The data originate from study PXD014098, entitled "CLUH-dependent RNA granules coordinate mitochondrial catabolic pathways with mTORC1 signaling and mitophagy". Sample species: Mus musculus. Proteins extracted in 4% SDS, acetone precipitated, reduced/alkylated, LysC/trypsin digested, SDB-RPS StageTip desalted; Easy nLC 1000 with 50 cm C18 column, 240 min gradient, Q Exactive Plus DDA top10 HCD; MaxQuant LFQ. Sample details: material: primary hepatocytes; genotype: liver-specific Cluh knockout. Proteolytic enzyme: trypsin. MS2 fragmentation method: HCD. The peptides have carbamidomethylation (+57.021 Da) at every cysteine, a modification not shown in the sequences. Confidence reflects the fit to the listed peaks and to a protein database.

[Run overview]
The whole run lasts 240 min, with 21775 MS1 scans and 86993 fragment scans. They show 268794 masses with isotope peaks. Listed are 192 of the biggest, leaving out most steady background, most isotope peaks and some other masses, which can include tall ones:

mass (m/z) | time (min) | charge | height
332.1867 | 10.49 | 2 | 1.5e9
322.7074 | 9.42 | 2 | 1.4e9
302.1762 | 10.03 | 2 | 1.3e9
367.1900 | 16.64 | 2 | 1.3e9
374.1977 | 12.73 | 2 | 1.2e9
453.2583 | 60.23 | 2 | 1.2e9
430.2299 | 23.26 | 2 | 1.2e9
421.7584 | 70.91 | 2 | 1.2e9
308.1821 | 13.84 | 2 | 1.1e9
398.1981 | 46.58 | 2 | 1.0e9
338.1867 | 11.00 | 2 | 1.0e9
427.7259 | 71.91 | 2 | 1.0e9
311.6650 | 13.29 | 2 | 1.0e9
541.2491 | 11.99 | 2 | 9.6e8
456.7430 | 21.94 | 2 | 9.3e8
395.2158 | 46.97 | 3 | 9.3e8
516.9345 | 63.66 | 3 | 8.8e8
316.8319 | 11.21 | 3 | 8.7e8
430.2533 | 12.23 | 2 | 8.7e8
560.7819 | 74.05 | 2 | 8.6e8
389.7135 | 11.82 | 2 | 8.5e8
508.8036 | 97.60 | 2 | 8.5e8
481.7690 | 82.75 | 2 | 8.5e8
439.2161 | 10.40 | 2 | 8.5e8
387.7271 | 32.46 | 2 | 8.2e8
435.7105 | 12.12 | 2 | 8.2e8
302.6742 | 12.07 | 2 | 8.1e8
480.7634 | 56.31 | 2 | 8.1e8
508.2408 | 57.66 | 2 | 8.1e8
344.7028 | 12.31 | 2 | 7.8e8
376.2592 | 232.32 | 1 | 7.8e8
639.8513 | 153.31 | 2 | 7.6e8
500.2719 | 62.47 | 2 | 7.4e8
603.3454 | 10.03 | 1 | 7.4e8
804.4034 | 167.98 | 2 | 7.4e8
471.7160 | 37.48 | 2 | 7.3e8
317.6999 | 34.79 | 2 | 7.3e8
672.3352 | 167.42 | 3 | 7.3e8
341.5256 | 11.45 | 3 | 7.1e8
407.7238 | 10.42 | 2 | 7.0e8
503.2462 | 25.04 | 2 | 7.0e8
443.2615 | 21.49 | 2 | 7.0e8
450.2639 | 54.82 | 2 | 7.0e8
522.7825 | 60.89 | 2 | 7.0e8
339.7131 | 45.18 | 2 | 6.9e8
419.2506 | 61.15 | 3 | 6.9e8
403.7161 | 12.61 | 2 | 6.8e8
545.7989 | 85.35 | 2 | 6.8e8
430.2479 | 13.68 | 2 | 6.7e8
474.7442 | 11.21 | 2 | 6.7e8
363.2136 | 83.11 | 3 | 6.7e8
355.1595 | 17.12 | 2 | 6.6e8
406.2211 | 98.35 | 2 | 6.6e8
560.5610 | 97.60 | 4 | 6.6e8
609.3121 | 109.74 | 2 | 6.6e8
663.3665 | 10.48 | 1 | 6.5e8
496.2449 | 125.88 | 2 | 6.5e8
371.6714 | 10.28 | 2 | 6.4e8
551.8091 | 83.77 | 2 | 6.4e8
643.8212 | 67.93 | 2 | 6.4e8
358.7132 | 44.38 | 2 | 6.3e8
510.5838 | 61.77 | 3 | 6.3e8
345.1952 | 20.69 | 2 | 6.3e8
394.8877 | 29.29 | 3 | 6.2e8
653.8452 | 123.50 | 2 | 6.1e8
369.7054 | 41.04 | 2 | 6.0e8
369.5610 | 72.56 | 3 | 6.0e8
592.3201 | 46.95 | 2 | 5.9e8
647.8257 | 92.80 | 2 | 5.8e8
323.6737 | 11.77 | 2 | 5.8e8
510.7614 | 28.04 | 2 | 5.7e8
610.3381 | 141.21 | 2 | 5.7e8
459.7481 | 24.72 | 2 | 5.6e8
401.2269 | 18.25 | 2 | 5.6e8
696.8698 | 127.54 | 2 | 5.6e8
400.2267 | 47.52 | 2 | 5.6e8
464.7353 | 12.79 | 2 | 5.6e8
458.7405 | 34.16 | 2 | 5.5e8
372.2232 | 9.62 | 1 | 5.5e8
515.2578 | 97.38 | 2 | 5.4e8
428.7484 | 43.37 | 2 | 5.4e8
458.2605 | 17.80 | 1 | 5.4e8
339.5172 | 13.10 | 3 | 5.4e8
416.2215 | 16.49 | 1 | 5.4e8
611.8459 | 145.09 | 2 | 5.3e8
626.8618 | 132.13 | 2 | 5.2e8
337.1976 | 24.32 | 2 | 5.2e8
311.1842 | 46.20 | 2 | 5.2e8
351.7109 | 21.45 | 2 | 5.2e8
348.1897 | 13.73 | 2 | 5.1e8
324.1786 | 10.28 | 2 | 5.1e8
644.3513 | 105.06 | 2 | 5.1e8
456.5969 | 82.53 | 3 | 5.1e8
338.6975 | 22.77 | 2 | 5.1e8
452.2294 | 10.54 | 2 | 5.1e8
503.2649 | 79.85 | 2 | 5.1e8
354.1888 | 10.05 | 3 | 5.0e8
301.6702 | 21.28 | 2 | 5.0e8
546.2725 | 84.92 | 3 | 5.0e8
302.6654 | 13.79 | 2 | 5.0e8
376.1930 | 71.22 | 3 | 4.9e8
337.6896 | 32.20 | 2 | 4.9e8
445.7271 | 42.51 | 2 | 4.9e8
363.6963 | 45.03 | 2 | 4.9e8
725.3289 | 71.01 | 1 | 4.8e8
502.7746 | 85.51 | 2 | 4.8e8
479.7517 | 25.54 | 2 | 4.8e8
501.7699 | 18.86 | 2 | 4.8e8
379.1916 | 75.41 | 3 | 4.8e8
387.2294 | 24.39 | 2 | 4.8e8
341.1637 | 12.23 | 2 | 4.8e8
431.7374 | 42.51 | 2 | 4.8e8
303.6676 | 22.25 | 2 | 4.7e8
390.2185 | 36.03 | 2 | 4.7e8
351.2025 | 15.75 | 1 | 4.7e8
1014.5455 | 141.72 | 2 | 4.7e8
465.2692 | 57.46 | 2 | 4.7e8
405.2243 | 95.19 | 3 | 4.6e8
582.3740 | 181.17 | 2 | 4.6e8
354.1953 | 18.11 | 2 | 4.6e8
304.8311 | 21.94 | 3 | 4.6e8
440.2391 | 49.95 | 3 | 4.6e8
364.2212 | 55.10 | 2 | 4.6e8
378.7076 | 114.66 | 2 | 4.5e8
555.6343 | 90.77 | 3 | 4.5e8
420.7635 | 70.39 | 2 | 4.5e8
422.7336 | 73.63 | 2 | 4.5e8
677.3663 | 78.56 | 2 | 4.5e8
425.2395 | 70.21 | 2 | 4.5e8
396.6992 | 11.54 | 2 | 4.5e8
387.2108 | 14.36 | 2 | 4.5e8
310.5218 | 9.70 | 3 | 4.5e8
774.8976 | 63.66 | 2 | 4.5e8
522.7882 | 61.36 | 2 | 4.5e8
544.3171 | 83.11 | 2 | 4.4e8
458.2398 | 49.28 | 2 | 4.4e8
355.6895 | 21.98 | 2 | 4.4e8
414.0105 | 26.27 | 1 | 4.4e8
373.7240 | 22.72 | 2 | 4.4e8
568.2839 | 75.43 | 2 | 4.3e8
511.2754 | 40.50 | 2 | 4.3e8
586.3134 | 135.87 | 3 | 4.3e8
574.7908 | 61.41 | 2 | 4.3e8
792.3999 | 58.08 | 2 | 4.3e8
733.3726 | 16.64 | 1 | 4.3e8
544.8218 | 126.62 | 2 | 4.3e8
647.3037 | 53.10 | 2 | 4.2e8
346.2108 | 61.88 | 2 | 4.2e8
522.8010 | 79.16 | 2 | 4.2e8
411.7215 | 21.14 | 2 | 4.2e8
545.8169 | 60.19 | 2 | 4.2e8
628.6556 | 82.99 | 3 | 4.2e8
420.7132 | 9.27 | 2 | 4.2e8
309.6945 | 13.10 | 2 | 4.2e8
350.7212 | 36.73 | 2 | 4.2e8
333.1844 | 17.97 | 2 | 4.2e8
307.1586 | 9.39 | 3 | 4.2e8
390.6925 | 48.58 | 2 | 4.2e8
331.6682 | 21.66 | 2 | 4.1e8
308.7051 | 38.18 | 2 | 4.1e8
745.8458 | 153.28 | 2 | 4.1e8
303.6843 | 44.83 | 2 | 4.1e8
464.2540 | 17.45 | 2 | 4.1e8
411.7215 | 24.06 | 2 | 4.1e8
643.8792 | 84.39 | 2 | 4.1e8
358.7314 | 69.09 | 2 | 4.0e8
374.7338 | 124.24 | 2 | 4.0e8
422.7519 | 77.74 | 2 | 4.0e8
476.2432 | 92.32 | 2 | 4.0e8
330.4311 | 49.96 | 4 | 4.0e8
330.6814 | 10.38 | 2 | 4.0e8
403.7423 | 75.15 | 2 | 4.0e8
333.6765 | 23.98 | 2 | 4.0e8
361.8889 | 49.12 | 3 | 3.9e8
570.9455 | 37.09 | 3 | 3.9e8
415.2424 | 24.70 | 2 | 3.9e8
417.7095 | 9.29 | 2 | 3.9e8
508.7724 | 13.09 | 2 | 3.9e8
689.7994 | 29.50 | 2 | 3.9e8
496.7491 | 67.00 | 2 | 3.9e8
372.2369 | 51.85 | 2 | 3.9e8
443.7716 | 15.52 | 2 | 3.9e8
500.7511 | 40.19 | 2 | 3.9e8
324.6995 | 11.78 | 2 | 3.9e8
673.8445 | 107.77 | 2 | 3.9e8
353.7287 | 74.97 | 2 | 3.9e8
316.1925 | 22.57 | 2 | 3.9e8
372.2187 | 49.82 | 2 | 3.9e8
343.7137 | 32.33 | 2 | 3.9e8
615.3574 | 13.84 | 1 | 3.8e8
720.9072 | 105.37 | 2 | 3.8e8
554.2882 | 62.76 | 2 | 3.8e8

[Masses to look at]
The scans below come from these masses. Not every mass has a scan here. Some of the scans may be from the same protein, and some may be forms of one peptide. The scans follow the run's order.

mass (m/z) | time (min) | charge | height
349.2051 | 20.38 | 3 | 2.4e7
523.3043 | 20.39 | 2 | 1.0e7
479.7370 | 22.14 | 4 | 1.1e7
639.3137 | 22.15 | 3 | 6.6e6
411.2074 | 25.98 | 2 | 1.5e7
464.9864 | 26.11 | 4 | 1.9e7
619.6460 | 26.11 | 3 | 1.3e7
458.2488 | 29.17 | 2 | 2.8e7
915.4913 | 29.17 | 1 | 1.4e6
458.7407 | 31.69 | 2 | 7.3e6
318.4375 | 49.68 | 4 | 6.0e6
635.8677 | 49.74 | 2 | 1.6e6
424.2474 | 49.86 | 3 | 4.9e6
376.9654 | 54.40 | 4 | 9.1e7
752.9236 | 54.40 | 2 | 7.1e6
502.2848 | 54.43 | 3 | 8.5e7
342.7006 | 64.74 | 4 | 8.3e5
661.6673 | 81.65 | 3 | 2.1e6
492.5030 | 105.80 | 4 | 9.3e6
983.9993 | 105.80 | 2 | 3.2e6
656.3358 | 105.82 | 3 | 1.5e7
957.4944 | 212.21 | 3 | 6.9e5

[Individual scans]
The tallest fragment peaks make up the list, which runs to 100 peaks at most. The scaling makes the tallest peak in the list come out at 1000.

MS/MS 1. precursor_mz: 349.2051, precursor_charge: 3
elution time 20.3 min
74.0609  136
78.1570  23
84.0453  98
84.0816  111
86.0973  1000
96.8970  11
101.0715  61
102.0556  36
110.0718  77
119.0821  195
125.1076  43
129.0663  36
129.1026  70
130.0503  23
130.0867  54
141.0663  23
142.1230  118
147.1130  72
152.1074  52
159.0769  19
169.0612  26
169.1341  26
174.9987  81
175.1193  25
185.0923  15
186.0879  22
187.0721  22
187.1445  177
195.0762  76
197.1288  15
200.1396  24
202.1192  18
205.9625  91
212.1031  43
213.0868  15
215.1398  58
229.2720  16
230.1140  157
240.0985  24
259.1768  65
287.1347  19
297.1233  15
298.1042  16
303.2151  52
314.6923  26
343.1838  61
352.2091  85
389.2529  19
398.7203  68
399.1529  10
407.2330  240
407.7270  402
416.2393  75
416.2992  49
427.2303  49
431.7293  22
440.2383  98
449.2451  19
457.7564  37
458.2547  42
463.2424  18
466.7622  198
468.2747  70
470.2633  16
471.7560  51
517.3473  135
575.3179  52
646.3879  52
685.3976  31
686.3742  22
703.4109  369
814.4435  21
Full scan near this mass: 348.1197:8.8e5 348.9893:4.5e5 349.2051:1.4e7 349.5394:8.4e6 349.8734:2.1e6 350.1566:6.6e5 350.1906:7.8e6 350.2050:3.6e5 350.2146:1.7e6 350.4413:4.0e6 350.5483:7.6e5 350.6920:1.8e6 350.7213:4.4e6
Peak assignments: 147.1130 [y1] | 74.0609 [y1(2+)] | 303.2151 [y2] | 416.2992 [y3] | 517.3473 [y4] | 259.1768 [y4(2+)] | 646.3879 [y5] | 703.4109 [y6] | 352.2091 [y6(2+)] | 416.2393 [y7(2+)] | 466.7622 [y8(2+)] | 215.1398 [b2] | 129.1026 [y1-18] | 130.0867 [y1-17] | 200.1396 [y3-17(2+)] | 314.6923 [y5-18(2+)] | 685.3976 [y6-18] | 814.4435 [y7-17] | 407.2330 [y7-18(2+)] | 407.7270 [y7-17(2+)] | 457.7564 [y8-18(2+)] | 197.1288 [b2-18] | 187.1445 [a2] | 159.0769 [int GE-28] | 169.0612 [int GE-18] | 186.0879 [int QG] | 187.0721 [int GE] | 202.1192 [int TQ-28] | 212.1031 [int TQ-18] | 230.1140 [int TQ] | 287.1347 [int TQG] | 84.0453 [imm. E-18] | 84.0816 [imm. K-17] | 86.0973 [imm. L/I] | 101.0715 [imm. Q] | 102.0556 [imm. E] | 458.2547 [y8-18(2+)+i]
Candidate peptides:
  LTQGETLRK [99%]

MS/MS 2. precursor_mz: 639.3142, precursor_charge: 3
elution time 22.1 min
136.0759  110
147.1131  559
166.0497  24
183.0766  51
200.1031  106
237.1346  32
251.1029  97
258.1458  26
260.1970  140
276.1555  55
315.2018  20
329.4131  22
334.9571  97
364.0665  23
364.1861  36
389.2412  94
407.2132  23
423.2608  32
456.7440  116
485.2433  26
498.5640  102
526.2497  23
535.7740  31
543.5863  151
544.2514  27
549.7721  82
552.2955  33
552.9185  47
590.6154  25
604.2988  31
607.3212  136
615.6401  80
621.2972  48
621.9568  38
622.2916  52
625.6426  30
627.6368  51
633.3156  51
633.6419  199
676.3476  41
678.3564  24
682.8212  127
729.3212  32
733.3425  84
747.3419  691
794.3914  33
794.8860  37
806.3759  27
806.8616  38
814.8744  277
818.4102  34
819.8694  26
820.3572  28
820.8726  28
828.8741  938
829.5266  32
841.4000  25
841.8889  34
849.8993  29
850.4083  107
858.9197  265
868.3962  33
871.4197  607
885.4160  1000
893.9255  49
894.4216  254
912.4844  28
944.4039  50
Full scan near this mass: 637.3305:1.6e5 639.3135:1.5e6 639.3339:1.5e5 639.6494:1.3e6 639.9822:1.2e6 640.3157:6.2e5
Peak assignments: 147.1131 [y1] | 260.1970 [y2] | 423.2608 [y3] | 818.4102 [y6] | 794.3914 [y12(2+)] | 858.9197 [y13(2+)] | 615.6401 [y14(3+)] | 200.1031 [b2] | 485.2433 [b8(2+)] | 549.7721 [b9(2+)] | 682.8212 [b11(2+)] | 747.3419 [b12(2+)] | 828.8741 [b13(2+)] | 885.4160 [b14(2+)] | 850.4083 [y13-17(2+)] | 183.0766 [b2-17] | 819.8694 [b13-18(2+)] | 820.3572 [b13-17(2+)] | 633.3156 [p-18(3+)] | 633.6419 [p-17(3+)] | 136.0759 [imm. Y] | 794.8860 [y12(2+)+i]
Candidate peptides:
  AQEEQARREHEEYLK [99%]

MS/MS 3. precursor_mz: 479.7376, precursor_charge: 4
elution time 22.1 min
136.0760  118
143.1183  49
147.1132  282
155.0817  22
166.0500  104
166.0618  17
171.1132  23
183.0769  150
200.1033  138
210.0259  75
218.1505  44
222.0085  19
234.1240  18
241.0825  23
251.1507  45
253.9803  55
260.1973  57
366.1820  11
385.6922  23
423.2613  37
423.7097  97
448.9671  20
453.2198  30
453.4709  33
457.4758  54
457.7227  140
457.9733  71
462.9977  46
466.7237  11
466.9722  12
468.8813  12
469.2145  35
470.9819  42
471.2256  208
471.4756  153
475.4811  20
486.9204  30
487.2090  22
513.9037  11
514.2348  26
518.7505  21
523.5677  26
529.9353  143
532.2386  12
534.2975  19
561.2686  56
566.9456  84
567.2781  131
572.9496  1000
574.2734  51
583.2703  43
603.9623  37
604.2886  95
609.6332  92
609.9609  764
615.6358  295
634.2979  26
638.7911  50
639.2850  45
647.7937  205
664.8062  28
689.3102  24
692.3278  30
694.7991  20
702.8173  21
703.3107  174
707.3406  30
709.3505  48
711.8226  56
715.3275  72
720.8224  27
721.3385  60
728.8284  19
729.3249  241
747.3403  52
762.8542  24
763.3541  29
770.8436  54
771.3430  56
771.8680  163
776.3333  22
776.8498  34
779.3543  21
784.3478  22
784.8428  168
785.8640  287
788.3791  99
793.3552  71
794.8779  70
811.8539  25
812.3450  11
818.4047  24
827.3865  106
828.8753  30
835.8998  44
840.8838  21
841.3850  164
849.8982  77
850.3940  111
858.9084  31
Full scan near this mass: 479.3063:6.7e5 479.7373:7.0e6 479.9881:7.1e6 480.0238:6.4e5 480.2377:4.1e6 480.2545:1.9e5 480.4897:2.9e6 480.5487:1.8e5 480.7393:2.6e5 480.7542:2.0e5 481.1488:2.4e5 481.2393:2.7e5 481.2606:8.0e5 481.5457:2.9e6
The same neutral mass as scan 2, at another charge and at about the same time. Recurring here: that scan's b2, b12(2+), b13(2+), y1, y2, y3, y6 and y14(3+).
Peak assignments: 147.1132 [y1] | 260.1973 [y2] | 423.2613 [y3] | 818.4047 [y6] | 486.9204 [y11(3+)] | 529.9353 [y12(3+)] | 572.9496 [y13(3+)] | 615.6358 [y14(3+)] | 200.1033 [b2] | 747.3403 [b12(2+)] | 828.8753 [b13(2+)] | 534.2975 [y4-18] | 183.0769 [b2-17] | 475.4811 [p-17(4+)] | 136.0760 [imm. Y]
Candidate peptides:
  AQEEQARREHEEYLK [98%]

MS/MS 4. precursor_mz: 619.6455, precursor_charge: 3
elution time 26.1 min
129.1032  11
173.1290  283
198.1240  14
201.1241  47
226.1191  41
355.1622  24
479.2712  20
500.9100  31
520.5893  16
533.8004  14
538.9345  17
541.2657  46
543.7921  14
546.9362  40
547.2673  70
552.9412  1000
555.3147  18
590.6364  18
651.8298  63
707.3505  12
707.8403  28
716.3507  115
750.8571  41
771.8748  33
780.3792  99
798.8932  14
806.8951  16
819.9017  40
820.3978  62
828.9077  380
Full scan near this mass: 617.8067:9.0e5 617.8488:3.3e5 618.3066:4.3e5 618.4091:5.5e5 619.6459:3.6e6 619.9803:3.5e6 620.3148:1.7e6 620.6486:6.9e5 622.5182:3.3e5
Peak assignments: 479.2712 [y8(2+)] | 543.7921 [y9(2+)] | 651.8298 [y11(2+)] | 716.3507 [y12(2+)] | 780.3792 [y13(2+)] | 520.5893 [y13(3+)] | 828.9077 [y14(2+)] | 552.9412 [y14(3+)] | 590.6364 [y15(3+)] | 201.1241 [b2] | 707.3505 [y12-18(2+)] | 707.8403 [y12-17(2+)] | 771.8748 [y13-17(2+)] | 819.9017 [y14-18(2+)] | 820.3978 [y14-17(2+)] | 173.1290 [a2] | 198.1240 [int PQ-28] | 226.1191 [int PQ] | 355.1622 [int PQE]
Candidate peptides:
  SLPQESEEQRTGSRPR [90%]

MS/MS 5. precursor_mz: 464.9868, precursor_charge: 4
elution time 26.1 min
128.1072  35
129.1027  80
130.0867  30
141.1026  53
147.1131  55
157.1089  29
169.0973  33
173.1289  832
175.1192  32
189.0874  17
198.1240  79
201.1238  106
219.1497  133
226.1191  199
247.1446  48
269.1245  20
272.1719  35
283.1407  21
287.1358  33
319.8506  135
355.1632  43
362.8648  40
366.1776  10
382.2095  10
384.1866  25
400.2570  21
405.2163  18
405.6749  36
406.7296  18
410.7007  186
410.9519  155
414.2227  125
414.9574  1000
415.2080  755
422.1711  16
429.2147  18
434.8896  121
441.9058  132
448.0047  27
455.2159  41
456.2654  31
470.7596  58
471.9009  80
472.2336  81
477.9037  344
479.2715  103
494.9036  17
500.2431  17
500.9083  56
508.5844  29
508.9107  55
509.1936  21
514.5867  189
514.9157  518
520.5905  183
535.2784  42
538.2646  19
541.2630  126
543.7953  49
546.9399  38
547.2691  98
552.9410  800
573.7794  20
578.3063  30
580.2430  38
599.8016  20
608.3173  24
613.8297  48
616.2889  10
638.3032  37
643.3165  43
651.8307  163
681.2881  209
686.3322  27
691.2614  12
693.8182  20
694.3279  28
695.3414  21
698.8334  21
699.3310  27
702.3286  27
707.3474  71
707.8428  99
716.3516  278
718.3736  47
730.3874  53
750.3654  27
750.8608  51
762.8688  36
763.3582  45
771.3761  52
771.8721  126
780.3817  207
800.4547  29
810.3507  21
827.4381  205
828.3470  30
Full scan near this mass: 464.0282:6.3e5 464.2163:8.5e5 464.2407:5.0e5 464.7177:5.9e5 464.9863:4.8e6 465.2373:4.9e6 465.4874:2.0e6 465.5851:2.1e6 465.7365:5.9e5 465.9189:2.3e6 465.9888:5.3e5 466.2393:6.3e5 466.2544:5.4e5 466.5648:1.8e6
Same neutral mass as scan 4, at another charge and at about the same time. Recurring here: that scan's b2, y8(2+), y9(2+), y11(2+), y12(2+), y13(2+), y13(3+) and y14(3+).
Peak assignments: 175.1192 [y1] | 272.1719 [y2] | 479.2715 [y8(2+)] | 319.8506 [y8(3+)] | 543.7953 [y9(2+)] | 362.8648 [y9(3+)] | 608.3173 [y10(2+)] | 651.8307 [y11(2+)] | 434.8896 [y11(3+)] | 716.3516 [y12(2+)] | 477.9037 [y12(3+)] | 780.3817 [y13(2+)] | 520.5905 [y13(3+)] | 552.9410 [y14(3+)] | 414.9574 [y14(4+)] | 201.1238 [b2] | 157.1089 [y1-18] | 406.7296 [y7-17(2+)] | 470.7596 [y8-17(2+)] | 535.2784 [y9-17(2+)] | 599.8016 [y10-17(2+)] | 707.3474 [y12-18(2+)] | 707.8428 [y12-17(2+)] | 771.3761 [y13-18(2+)] | 771.8721 [y13-17(2+)] | 173.1289 [a2] | 355.1632 [int PQE] | 415.2080 [y14(4+)+i]
Candidate peptides:
  SLPQESEEQRTGSRPR [99%]

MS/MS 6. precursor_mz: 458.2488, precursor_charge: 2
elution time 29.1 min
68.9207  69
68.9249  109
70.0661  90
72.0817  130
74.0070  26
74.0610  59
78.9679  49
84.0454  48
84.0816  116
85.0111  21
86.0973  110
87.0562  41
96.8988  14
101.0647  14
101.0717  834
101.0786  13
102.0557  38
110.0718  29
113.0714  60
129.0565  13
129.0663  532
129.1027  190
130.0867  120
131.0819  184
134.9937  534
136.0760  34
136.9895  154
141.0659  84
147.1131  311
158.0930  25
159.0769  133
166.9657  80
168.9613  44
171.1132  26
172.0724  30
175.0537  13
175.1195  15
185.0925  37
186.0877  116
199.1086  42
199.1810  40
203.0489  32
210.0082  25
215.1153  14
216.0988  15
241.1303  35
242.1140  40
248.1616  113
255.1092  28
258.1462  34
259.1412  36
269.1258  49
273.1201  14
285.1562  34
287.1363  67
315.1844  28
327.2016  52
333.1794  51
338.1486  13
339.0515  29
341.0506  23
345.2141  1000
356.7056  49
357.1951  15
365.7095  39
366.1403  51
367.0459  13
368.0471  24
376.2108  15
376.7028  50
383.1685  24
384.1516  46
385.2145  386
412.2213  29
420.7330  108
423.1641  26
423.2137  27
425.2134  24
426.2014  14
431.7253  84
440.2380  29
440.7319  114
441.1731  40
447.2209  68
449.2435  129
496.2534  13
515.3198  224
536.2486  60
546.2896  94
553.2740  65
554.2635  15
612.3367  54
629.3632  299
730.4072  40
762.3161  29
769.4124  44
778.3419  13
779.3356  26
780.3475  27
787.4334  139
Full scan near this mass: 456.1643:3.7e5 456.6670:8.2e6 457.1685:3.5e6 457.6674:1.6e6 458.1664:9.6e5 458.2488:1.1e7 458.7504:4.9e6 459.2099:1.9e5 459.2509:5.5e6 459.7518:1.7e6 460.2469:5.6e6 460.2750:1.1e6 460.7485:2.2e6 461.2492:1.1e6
Peak assignments: 147.1131 [y1] | 248.1616 [y2] | 345.2141 [y3] | 515.3198 [y5] | 629.3632 [y6] | 315.1844 [y6(2+)] | 730.4072 [y7] | 365.7095 [y7(2+)] | 787.4334 [y8] | 129.0663 [b2] | 186.0877 [b3] | 287.1363 [b4] | 129.1027 [y1-18] | 130.0867 [y1-17] | 327.2016 [y3-18] | 612.3367 [y6-17] | 356.7056 [y7-18(2+)] | 357.1951 [y7-17(2+)] | 385.2145 [y8-18(2+)] | 420.7330 [y9-18(2+)] | 269.1258 [b4-18] | 383.1685 [b5-18] | 384.1516 [b5-17] | 441.1731 [b6-17] | 553.2740 [b7-18] | 554.2635 [b7-17] | 101.0717 [a2] | 158.0930 [a3] | 259.1412 [a4] | 449.2435 [p-18(2+)] | 131.0819 [int GT-28] | 141.0659 [int GT-18] | 159.0769 [int GT] | 171.1132 [int GL] | 172.0724 [int NG] | 199.1086 [int PT] | 216.0988 [int TN] | 255.1092 [int GTN-18] | 273.1201 [int GTN] | 285.1562 [int NGL] | 70.0661 [imm. P] | 74.0610 [imm. T] | 84.0816 [imm. K-17] | 86.0973 [imm. L/I] | 87.0562 [imm. N]
Candidate peptides:
  GAGTNGLPTK [99%]

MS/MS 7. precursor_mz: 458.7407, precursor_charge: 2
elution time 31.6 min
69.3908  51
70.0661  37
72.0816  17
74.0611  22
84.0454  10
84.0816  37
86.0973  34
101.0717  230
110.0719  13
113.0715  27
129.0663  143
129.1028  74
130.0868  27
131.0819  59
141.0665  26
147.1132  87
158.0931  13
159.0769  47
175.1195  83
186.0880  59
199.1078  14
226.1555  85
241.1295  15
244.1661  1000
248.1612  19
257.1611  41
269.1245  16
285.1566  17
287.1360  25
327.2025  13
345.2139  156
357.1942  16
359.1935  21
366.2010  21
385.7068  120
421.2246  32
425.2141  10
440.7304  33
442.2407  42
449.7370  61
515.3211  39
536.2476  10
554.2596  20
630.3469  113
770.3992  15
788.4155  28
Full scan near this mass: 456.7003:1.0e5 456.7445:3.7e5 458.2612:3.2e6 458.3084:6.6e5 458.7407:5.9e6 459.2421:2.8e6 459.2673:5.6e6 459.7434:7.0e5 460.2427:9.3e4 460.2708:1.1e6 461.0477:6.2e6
Against scan 6, this peptide measures about 0.98 Da heavier. Recurring here: scan 6's b2, b3, b4, y1, y2, y3 and y5. Shifted by that mass, divided by the ion's charge: scan 6's y6 to 630.3469, y7(2+) to 366.2010, y8 to 788.4155.
Peak assignments: 147.1132 [y1] | 248.1612 [y2] | 345.2139 [y3] | 515.3211 [y5] | 630.3469 [y6] | 366.2010 [y7(2+)] | 788.4155 [y8] | 129.0663 [b2] | 186.0880 [b3] | 287.1360 [b4] | 129.1028 [y1-18] | 130.0868 [y1-17] | 327.2025 [y3-18] | 357.1942 [y7-18(2+)] | 770.3992 [y8-18] | 385.7068 [y8-18(2+)] | 421.2246 [y9-18(2+)] | 269.1245 [b4-18] | 554.2596 [b7-18] | 101.0717 [a2] | 158.0931 [a3] | 449.7370 [p-18(2+)] | 131.0819 [int GT-28] | 141.0665 [int GT-18] | 159.0769 [int GT] | 199.1078 [int PT] | 70.0661 [imm. P] | 74.0611 [imm. T] | 84.0816 [imm. K-17] | 86.0973 [imm. L/I]
Candidate peptides:
  GAGTN[Deamidated]GLPTK [99%]

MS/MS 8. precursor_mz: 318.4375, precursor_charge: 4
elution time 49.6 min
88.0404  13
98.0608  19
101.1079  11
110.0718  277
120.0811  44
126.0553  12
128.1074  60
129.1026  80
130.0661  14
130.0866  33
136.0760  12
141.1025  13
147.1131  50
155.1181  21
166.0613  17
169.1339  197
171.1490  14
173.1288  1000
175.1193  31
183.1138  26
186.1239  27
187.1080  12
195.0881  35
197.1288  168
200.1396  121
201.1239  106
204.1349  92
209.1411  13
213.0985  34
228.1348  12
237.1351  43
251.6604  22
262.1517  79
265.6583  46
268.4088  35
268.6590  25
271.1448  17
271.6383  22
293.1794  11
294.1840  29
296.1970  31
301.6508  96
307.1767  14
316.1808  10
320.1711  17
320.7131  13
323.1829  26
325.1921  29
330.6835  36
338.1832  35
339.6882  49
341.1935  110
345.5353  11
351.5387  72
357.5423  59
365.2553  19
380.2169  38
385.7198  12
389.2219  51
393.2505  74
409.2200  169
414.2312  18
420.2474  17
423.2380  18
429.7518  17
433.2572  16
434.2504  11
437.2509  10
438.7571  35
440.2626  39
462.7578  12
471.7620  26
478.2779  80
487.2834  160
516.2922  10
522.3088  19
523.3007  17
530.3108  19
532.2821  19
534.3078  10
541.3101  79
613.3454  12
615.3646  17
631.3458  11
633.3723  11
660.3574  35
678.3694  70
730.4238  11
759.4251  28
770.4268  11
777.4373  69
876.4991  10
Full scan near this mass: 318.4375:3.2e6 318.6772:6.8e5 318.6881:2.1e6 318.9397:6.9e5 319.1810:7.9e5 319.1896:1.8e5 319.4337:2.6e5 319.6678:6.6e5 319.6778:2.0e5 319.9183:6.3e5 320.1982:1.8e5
Peak assignments: 147.1131 [y1] | 204.1349 [y2] | 341.1935 [y3] | 440.2626 [y4] | 541.3101 [y5] | 678.3694 [y6] | 339.6882 [y6(2+)] | 777.4373 [y7] | 389.2219 [y7(2+)] | 876.4991 [y8] | 438.7571 [y8(2+)] | 487.2834 [y9(2+)] | 325.1921 [y9(3+)] | 357.5423 [y10(3+)] | 268.4088 [y10(4+)] | 201.1239 [b2] | 730.4238 [b7] | 534.3078 [b10(2+)] | 129.1026 [y1-18] | 130.0866 [y1-17] | 186.1239 [y2-18] | 187.1080 [y2-17] | 323.1829 [y3-18] | 423.2380 [y4-17] | 523.3007 [y5-18] | 262.1517 [y5-18(2+)] | 660.3574 [y6-18] | 330.6835 [y6-18(2+)] | 759.4251 [y7-18] | 380.2169 [y7-18(2+)] | 429.7518 [y8-18(2+)] | 478.2779 [y9-18(2+)] | 183.1138 [b2-18] | 173.1288 [a2] | 169.1339 [int PV-28] | 195.0881 [int HG] | 197.1288 [int PV] | 209.1411 [int VH-28] | 237.1351 [int VH] | 294.1840 [int PPV] | 296.1970 [int PVV] | 320.1711 [int VHT-18] | 338.1832 [int VHT] | 393.2505 [int PPVV] | 433.2572 [int PVVH] | 437.2509 [int VVHT] | 530.3108 [int PPVVH] | 633.3723 [int PVVHTV] | 101.1079 [imm. K] | 110.0718 [imm. H] | 268.6590 [y10(4+)+i]
Candidate peptides:
  SLPPVVHTVHGK [99%]

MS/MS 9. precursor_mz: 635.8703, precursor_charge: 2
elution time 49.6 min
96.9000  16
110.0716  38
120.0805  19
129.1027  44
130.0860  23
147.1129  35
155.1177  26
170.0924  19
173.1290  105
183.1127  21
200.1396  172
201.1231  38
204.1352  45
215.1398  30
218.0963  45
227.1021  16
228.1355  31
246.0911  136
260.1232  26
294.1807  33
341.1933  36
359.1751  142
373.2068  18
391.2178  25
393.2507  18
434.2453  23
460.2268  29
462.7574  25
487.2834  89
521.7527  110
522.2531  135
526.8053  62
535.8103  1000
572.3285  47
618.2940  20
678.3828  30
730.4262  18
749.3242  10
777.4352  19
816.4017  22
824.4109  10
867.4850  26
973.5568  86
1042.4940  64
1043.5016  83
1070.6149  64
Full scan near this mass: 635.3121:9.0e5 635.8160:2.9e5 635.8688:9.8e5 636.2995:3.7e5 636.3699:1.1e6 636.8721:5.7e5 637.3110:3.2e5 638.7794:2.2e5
The same neutral mass as scan 8, at another charge and at about the same time. Recurring here: scan 8's b2, b7, y1, y2, y3, y7 and y9(2+).
Peak assignments: 147.1129 [y1] | 204.1352 [y2] | 341.1933 [y3] | 777.4352 [y7] | 973.5568 [y9] | 487.2834 [y9(2+)] | 1070.6149 [y10] | 535.8103 [y10(2+)] | 201.1231 [b2] | 730.4262 [b7] | 129.1027 [y1-18] | 130.0860 [y1-17] | 526.8053 [y10-18(2+)] | 183.1127 [b2-18] | 173.1290 [a2] | 294.1807 [int PPV] | 393.2507 [int PPVV] | 110.0716 [imm. H]
Candidate peptides:
  SLPPVVHTVHGK [99%]

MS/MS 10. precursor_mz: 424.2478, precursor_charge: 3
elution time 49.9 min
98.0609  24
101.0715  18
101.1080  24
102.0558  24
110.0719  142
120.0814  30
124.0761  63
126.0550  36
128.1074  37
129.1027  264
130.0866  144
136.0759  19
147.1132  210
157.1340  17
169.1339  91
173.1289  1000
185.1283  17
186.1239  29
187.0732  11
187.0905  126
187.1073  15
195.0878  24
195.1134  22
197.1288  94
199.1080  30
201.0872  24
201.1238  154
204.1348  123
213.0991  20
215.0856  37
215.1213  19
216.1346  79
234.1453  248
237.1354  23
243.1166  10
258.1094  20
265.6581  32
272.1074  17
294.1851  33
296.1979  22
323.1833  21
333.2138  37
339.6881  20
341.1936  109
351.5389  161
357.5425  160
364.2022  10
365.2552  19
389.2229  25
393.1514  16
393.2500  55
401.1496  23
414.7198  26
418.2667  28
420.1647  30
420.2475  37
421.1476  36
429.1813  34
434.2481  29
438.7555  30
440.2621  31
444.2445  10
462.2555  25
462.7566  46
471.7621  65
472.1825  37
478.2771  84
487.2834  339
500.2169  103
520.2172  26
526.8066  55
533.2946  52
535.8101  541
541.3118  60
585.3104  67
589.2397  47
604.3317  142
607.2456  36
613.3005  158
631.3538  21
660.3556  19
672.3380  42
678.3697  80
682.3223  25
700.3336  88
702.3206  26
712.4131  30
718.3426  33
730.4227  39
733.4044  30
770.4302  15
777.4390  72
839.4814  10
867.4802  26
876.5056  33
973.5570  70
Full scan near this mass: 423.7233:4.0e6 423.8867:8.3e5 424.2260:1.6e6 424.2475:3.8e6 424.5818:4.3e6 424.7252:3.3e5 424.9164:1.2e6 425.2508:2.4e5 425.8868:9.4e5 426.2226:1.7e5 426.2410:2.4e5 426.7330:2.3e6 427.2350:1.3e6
Same neutral mass as scan 8, at another charge and at about the same time. The peaks in common include scan 8's y6, y6(2+), y7, y7(2+), y8, y8(2+), y9(2+) and y10(3+).
Peak assignments: 147.1132 [y1] | 204.1348 [y2] | 341.1936 [y3] | 440.2621 [y4] | 541.3118 [y5] | 678.3697 [y6] | 339.6881 [y6(2+)] | 777.4390 [y7] | 389.2229 [y7(2+)] | 876.5056 [y8] | 438.7555 [y8(2+)] | 973.5570 [y9] | 487.2834 [y9(2+)] | 535.8101 [y10(2+)] | 357.5425 [y10(3+)] | 201.1238 [b2] | 730.4227 [b7] | 129.1027 [y1-18] | 130.0866 [y1-17] | 186.1239 [y2-18] | 187.1073 [y2-17] | 323.1833 [y3-18] | 660.3556 [y6-18] | 478.2771 [y9-18(2+)] | 526.8066 [y10-18(2+)] | 712.4131 [b7-18] | 173.1289 [a2] | 169.1339 [int PV-28] | 195.0878 [int HG] | 195.1134 [int PP] | 197.1288 [int PV] | 237.1354 [int VH] | 296.1979 [int PVV] | 393.2500 [int PPVV] | 631.3538 [int PPVVHT] | 101.1080 [imm. K] | 110.0719 [imm. H]
Candidate peptides:
  SLPPVVHTVHGK [99%]

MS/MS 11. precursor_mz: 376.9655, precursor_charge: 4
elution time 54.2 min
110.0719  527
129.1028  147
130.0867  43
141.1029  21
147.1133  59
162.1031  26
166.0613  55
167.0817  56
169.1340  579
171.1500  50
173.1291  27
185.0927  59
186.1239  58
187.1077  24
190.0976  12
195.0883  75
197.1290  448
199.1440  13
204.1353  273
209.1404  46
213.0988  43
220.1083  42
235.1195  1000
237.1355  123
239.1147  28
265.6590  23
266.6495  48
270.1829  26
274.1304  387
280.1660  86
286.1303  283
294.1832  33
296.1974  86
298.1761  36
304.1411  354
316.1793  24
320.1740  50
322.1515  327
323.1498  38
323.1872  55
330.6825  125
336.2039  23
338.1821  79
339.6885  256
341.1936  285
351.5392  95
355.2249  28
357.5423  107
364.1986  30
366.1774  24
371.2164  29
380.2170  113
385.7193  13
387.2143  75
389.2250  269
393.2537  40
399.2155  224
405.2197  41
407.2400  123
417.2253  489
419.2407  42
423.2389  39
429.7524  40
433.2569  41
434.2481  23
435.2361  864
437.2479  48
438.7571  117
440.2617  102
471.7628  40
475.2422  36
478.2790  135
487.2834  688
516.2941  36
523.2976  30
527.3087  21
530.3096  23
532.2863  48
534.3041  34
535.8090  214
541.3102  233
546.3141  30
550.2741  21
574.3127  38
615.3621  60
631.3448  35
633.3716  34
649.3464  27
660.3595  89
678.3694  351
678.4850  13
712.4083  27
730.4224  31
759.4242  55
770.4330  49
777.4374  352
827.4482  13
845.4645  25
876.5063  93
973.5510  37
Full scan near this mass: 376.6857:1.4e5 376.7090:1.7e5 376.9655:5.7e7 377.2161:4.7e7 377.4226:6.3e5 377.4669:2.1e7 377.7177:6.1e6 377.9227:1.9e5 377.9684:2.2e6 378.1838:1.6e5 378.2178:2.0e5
Compared with scan 9, this peptide measures about 234.11 Da heavier. Recurring here: that scan's y1, y2, y3, y7, y9, y9(2+) and y10(2+). Shifted by that mass: scan 9's b2 to 435.2361 (b4 here).
Peak assignments: 147.1133 [y1] | 204.1353 [y2] | 341.1936 [y3] | 440.2617 [y4] | 541.3102 [y5] | 678.3694 [y6] | 339.6885 [y6(2+)] | 777.4374 [y7] | 389.2250 [y7(2+)] | 876.5063 [y8] | 438.7571 [y8(2+)] | 973.5510 [y9] | 487.2834 [y9(2+)] | 535.8090 [y10(2+)] | 357.5423 [y10(3+)] | 235.1195 [b2] | 322.1515 [b3] | 435.2361 [b4] | 532.2863 [b5] | 266.6495 [b5(2+)] | 129.1028 [y1-18] | 130.0867 [y1-17] | 186.1239 [y2-18] | 187.1077 [y2-17] | 423.2389 [y4-17] | 523.2976 [y5-18] | 660.3595 [y6-18] | 330.6825 [y6-18(2+)] | 759.4242 [y7-18] | 380.2170 [y7-18(2+)] | 429.7524 [y8-18(2+)] | 478.2790 [y9-18(2+)] | 304.1411 [b3-18] | 417.2253 [b4-18] | 407.2400 [a4] | 167.0817 [int PS-18] | 169.1340 [int PV-28] | 171.1500 [int VV-28] | 185.0927 [int PS] | 195.0883 [int HG] | 197.1290 [int PV] | 199.1440 [int VV] | 209.1404 [int VH-28] | 237.1355 [int VH] | 239.1147 [int HT] | 280.1660 [int PSL-18] | 294.1832 [int PPV] | 296.1974 [int PVV] | 298.1761 [int PSL] | 320.1740 [int VHT-18] | 336.2039 [int VVH] | 338.1821 [int VHT] | 433.2569 [int PVVH] | 437.2479 [int VVHT] | 475.2422 [int HTVH] | 530.3096 [int PPVVH] | 534.3041 [int PVVHT] | 633.3716 [int PVVHTV] | 110.0719 [imm. H]
Candidate peptides:
  HPSLPPVVHTVHGK [99%]

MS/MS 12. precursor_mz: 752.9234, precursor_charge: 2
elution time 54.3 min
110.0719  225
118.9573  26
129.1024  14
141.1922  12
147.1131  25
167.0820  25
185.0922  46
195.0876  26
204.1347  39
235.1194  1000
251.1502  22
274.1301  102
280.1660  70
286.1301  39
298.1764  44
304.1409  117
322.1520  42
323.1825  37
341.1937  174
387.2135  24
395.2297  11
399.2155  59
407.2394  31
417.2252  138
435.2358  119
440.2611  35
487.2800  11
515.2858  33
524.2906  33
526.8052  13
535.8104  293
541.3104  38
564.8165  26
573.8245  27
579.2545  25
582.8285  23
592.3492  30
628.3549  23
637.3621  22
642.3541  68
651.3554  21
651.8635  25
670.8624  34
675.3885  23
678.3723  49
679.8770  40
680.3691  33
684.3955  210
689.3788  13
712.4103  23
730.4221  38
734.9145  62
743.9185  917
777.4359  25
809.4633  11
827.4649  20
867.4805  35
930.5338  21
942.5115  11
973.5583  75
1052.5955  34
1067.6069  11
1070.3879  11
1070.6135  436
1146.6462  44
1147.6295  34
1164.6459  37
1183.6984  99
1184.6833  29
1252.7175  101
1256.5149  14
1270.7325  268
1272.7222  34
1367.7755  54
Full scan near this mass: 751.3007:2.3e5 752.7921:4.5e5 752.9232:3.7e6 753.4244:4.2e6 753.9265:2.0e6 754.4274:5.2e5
The same neutral mass as scan 11, in a different charge state and at about the same time. Shared peaks include scan 11's y3, y4, y5, y6, y7, y9, y9(2+) and y10(2+).
Peak assignments: 147.1131 [y1] | 204.1347 [y2] | 341.1937 [y3] | 440.2611 [y4] | 541.3104 [y5] | 678.3723 [y6] | 777.4359 [y7] | 973.5583 [y9] | 487.2800 [y9(2+)] | 1070.6135 [y10] | 535.8104 [y10(2+)] | 1183.6984 [y11] | 592.3492 [y11(2+)] | 1270.7325 [y12] | 1367.7755 [y13] | 684.3955 [y13(2+)] | 235.1194 [b2] | 322.1520 [b3] | 435.2358 [b4] | 1164.6459 [b11] | 582.8285 [b11(2+)] | 651.3554 [b12(2+)] | 679.8770 [b13(2+)] | 129.1024 [y1-18] | 323.1825 [y3-18] | 524.2906 [y5-17] | 1052.5955 [y10-18] | 526.8052 [y10-18(2+)] | 1252.7175 [y12-18] | 675.3885 [y13-18(2+)] | 304.1409 [b3-18] | 417.2252 [b4-18] | 809.4633 [b8-18] | 1146.6462 [b11-18] | 573.8245 [b11-18(2+)] | 642.3541 [b12-18(2+)] | 670.8624 [b13-18(2+)] | 407.2394 [a4] | 743.9185 [p-18(2+)] | 167.0820 [int PS-18] | 185.0922 [int PS] | 195.0876 [int HG] | 280.1660 [int PSL-18] | 298.1764 [int PSL] | 395.2297 [int PSLP] | 110.0719 [imm. H]
Candidate peptides:
  HPSLPPVVHTVHGK [99%]

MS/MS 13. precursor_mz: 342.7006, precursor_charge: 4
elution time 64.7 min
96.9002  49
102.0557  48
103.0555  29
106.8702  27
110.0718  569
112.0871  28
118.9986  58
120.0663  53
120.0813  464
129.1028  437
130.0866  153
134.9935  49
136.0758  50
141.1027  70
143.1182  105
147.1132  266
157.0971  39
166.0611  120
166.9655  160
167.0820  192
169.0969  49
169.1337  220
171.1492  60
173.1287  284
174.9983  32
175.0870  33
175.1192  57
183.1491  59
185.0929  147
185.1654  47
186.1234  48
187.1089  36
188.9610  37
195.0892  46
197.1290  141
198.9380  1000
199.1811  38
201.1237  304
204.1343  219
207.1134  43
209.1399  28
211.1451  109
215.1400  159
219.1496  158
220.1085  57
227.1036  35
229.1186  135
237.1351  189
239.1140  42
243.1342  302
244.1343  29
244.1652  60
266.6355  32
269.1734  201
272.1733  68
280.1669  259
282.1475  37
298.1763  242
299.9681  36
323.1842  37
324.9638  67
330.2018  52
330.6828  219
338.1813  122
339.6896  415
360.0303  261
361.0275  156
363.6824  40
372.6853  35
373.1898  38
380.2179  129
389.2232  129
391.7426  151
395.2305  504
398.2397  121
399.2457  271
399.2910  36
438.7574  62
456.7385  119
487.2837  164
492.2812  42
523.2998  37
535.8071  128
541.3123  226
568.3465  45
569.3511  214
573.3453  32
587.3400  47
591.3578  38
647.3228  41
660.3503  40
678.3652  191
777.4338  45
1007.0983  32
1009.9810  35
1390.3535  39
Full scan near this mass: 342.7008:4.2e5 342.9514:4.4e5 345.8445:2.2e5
Relative to scan 9, this peptide measures about 97.05 Da heavier. Recurring here: scan 9's y1, y2, y7, y9(2+) and y10(2+). Moved by the same mass: that scan's b2 to 298.1763 (b3 here).
Peak assignments: 147.1132 [y1] | 204.1343 [y2] | 541.3123 [y5] | 678.3652 [y6] | 339.6896 [y6(2+)] | 777.4338 [y7] | 389.2232 [y7(2+)] | 438.7574 [y8(2+)] | 487.2837 [y9(2+)] | 535.8071 [y10(2+)] | 185.0929 [b2] | 298.1763 [b3] | 395.2305 [b4] | 492.2812 [b5] | 591.3578 [b6] | 129.1028 [y1-18] | 130.0866 [y1-17] | 186.1234 [y2-18] | 187.1089 [y2-17] | 323.1842 [y3-18] | 523.2998 [y5-18] | 660.3503 [y6-18] | 330.6828 [y6-18(2+)] | 380.2179 [y7-18(2+)] | 167.0820 [b2-18] | 280.1669 [b3-18] | 573.3453 [b6-18] | 157.0971 [a2] | 338.1813 [int VHT] | 110.0718 [imm. H]
Candidate peptides:
  PSLPPVVHTVHGK [99%]

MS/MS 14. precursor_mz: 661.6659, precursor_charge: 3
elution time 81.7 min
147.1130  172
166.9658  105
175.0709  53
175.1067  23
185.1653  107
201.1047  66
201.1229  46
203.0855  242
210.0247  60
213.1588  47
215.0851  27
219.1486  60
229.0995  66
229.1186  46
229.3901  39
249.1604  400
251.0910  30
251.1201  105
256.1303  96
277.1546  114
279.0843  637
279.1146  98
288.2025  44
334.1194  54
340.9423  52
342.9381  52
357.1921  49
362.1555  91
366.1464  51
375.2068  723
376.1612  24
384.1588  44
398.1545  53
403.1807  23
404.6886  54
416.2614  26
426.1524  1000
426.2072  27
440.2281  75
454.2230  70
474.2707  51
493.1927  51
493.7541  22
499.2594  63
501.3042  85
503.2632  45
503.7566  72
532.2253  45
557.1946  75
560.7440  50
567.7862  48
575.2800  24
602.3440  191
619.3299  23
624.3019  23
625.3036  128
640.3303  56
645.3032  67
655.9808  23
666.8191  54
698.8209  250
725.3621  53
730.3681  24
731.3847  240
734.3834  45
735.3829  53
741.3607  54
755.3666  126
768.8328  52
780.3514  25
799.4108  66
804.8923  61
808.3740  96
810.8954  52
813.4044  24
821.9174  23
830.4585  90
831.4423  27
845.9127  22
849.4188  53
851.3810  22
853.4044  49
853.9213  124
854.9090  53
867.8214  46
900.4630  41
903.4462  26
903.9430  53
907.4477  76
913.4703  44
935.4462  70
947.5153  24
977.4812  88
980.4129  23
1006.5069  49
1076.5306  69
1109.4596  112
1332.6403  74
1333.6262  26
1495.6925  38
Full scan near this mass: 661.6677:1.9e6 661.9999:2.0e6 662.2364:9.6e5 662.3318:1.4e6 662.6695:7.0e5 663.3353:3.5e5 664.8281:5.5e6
Peak assignments: 147.1130 [y1] | 375.2068 [y3] | 474.2707 [y4] | 734.3834 [y6] | 849.4188 [y7] | 977.4812 [y8] | 1076.5306 [y9] | 725.3621 [y12(2+)] | 853.9213 [y14(2+)] | 935.4462 [y15(2+)] | 277.1546 [b2] | 808.3740 [b6] | 404.6886 [b6(2+)] | 907.4477 [b7] | 454.2230 [b7(2+)] | 1006.5069 [b8] | 503.7566 [b8(2+)] | 567.7862 [b9(2+)] | 625.3036 [b10(2+)] | 698.8209 [b11(2+)] | 755.3666 [b12(2+)] | 804.8923 [b13(2+)] | 357.1921 [y3-18] | 821.9174 [y14-64(2+)] | 903.4462 [y15-64(2+)] | 249.1604 [a2] | 640.3303 [p-64(3+)] | 655.9808 [p-17(3+)] | 403.1807 [int QHH] | 532.2253 [int EQHH] | 903.9430 [y15-64(2+)+i]
Candidate peptides:
  LYEQHHVVQDM[Oxidation]LVPMK [99%]

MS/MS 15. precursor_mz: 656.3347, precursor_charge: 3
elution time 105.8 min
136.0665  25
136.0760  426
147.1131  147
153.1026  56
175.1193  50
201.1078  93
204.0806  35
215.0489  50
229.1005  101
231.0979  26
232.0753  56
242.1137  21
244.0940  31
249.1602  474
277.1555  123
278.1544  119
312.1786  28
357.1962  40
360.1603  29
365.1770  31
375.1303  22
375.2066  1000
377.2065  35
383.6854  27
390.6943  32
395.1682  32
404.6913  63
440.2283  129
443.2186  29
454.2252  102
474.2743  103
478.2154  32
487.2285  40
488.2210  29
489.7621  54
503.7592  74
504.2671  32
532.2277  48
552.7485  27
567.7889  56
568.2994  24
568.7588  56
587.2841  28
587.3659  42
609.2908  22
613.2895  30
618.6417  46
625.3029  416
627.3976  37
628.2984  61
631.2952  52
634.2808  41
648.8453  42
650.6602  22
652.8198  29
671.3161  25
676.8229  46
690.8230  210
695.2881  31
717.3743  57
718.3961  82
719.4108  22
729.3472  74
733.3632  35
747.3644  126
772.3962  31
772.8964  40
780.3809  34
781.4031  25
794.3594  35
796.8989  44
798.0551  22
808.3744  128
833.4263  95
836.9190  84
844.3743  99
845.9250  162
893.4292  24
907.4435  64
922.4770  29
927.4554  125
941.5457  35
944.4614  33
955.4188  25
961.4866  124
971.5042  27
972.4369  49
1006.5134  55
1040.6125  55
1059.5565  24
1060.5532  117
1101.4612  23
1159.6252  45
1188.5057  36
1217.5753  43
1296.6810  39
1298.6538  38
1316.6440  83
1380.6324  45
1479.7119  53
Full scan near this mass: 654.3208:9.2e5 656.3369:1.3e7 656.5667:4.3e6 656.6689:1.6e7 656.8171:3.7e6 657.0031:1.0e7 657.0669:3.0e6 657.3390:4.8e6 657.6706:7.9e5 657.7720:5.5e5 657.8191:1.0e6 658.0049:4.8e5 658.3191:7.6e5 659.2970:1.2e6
Relative to scan 14, this peptide measures about 15.99 Da lighter. Recurring here: that scan's b7(2+), b8, b8(2+), b9(2+), b10(2+), y1, y3 and y4. Shifted by that mass, divided by the ion's charge: that scan's b11(2+) to 690.8230, b12(2+) to 747.3644, b13(2+) to 796.8989, y6 to 718.3961, y7 to 833.4263.
Peak assignments: 147.1131 [y1] | 278.1544 [y2] | 375.2066 [y3] | 474.2743 [y4] | 718.3961 [y6] | 833.4263 [y7] | 961.4866 [y8] | 1060.5532 [y9] | 1159.6252 [y10] | 1296.6810 [y11] | 648.8453 [y11(2+)] | 717.3743 [y12(2+)] | 781.4031 [y13(2+)] | 845.9250 [y14(2+)] | 927.4554 [y15(2+)] | 618.6417 [y15(3+)] | 277.1555 [b2] | 671.3161 [b5] | 808.3744 [b6] | 404.6913 [b6(2+)] | 907.4435 [b7] | 454.2252 [b7(2+)] | 1006.5134 [b8] | 503.7592 [b8(2+)] | 567.7889 [b9(2+)] | 625.3029 [b10(2+)] | 1380.6324 [b11] | 690.8230 [b11(2+)] | 747.3644 [b12(2+)] | 796.8989 [b13(2+)] | 357.1962 [y3-18] | 944.4614 [y8-17] | 772.3962 [y13-18(2+)] | 772.8964 [y13-17(2+)] | 836.9190 [b14-17(2+)] | 249.1602 [a2] | 780.3809 [a6] | 650.6602 [p-17(3+)] | 201.1078 [int PM-28] | 229.1005 [int PM] | 244.0940 [int QD] | 360.1603 [int DML] | 395.1682 [int EQH] | 488.2210 [int QDML] | 532.2277 [int EQHH] | 136.0760 [imm. Y]
Candidate peptides:
  LYEQHHVVQDMLVPMK [99%]
Probable co-eluting peptide: ACTELGIRTVAVYSEQDTGQMHR, charge 4, m/z 656.32; its peaks: 175.1193 [y1] | 232.0753 [b2] | 312.1786 [y2] | 443.2186 [y3] | 628.2984 [y5] | 729.3472 [y6] | 844.3743 [y7] | 972.4369 [y8] | 1188.5057 [y10]

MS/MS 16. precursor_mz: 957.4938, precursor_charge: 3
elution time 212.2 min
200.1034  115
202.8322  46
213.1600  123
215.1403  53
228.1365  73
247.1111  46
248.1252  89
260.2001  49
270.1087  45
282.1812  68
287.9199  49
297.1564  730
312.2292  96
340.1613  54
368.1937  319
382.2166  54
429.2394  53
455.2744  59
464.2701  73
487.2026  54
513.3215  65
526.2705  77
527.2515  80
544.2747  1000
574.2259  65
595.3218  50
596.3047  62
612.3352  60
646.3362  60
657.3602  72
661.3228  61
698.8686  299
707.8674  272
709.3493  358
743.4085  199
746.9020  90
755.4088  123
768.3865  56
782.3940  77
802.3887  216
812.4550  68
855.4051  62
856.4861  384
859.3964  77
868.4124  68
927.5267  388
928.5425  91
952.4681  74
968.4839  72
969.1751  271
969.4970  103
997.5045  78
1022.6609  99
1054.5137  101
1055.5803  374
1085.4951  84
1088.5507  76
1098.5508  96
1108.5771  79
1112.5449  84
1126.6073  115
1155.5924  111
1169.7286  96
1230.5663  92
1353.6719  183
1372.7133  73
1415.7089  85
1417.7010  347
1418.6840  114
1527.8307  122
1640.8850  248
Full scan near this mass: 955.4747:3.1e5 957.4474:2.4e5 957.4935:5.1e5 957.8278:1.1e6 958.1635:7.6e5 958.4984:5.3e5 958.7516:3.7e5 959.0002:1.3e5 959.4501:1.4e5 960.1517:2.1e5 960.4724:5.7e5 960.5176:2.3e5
Peak assignments: 248.1252 [y3] | 544.2747 [y6] | 657.3602 [y7] | 1230.5663 [y12] | 513.3215 [b5] | 743.4085 [b7] | 856.4861 [b8] | 927.5267 [b9] | 464.2701 [b9(2+)] | 1055.5803 [b10] | 1126.6073 [b11] | 707.8674 [b14(2+)] | 1527.8307 [b15] | 1640.8850 [b16] | 526.2705 [y6-18] | 527.2515 [y6-17] | 382.2166 [b4-18] | 698.8686 [b14-18(2+)] | 755.4088 [b15-18(2+)] | 1098.5508 [b21-18(2+)] | 1155.5924 [b22-17(2+)] | 200.1034 [int AQ] | 215.1403 [int IT] | 282.1812 [int LPA] | 297.1564 [int PAQ] | 368.1937 [int PAQA]
Candidate peptides:
  GRVSITELAQASNSLISWGQDLPAQASA [90%]

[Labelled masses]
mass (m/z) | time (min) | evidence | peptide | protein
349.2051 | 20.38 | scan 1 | LTQGETLRK | Dhcr24
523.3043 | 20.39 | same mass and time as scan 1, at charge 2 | LTQGETLRK | Dhcr24
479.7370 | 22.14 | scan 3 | AQEEQARREHEEYLK | Ddrgk1
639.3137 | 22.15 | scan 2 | AQEEQARREHEEYLK | Ddrgk1
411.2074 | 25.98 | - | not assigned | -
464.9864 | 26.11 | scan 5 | SLPQESEEQRTGSRPR | Ddrgk1
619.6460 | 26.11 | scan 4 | SLPQESEEQRTGSRPR | Ddrgk1
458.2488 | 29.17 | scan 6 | GAGTNGLPTK | UPF0729 protein C18orf32 homolog (Q91WE4)
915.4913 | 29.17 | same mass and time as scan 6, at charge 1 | GAGTNGLPTK | UPF0729 protein C18orf32 homolog (Q91WE4)
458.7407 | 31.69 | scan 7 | GAGTN[Deamidated]GLPTK | UPF0729 protein C18orf32 homolog (Q91WE4)
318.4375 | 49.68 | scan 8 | SLPPVVHTVHGK | Ces1
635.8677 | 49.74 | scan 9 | SLPPVVHTVHGK | Ces1
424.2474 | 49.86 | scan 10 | SLPPVVHTVHGK | Ces1
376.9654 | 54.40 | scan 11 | HPSLPPVVHTVHGK | Ces1
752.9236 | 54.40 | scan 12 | HPSLPPVVHTVHGK | Ces1
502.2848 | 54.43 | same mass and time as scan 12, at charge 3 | HPSLPPVVHTVHGK | Ces1
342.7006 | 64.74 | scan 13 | PSLPPVVHTVHGK | Ces1
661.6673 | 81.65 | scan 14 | LYEQHHVVQDM[Oxidation]LVPMK | Dhcr24
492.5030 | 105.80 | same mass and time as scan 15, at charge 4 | LYEQHHVVQDMLVPMK | Dhcr24
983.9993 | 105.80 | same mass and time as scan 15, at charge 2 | LYEQHHVVQDMLVPMK | Dhcr24
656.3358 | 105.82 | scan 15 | LYEQHHVVQDMLVPMK | Dhcr24
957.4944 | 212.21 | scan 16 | GRVSITELAQASNSLISWGQDLPAQASA | Ddrgk1

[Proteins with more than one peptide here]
- Scans 1, 14 and 15: 2 peptides of Delta(24)-sterol reductase (Dhcr24, Q8VCH6). These scans cover residues 368-392 of its 516 residues.
- Scans 2, 3, 4, 5 and 16: 3 peptides of DDRGK domain-containing protein 1 (Ddrgk1, Q80WW9). These scans cover residues 51-66, 178-192 and 288-315 of its 315 residues.
- Scans 8, 9, 10, 11, 12 and 13: 3 peptides of Liver carboxylesterase 1 (Ces1, Q8VCC2). These scans cover residues 19-32 of its 565 residues.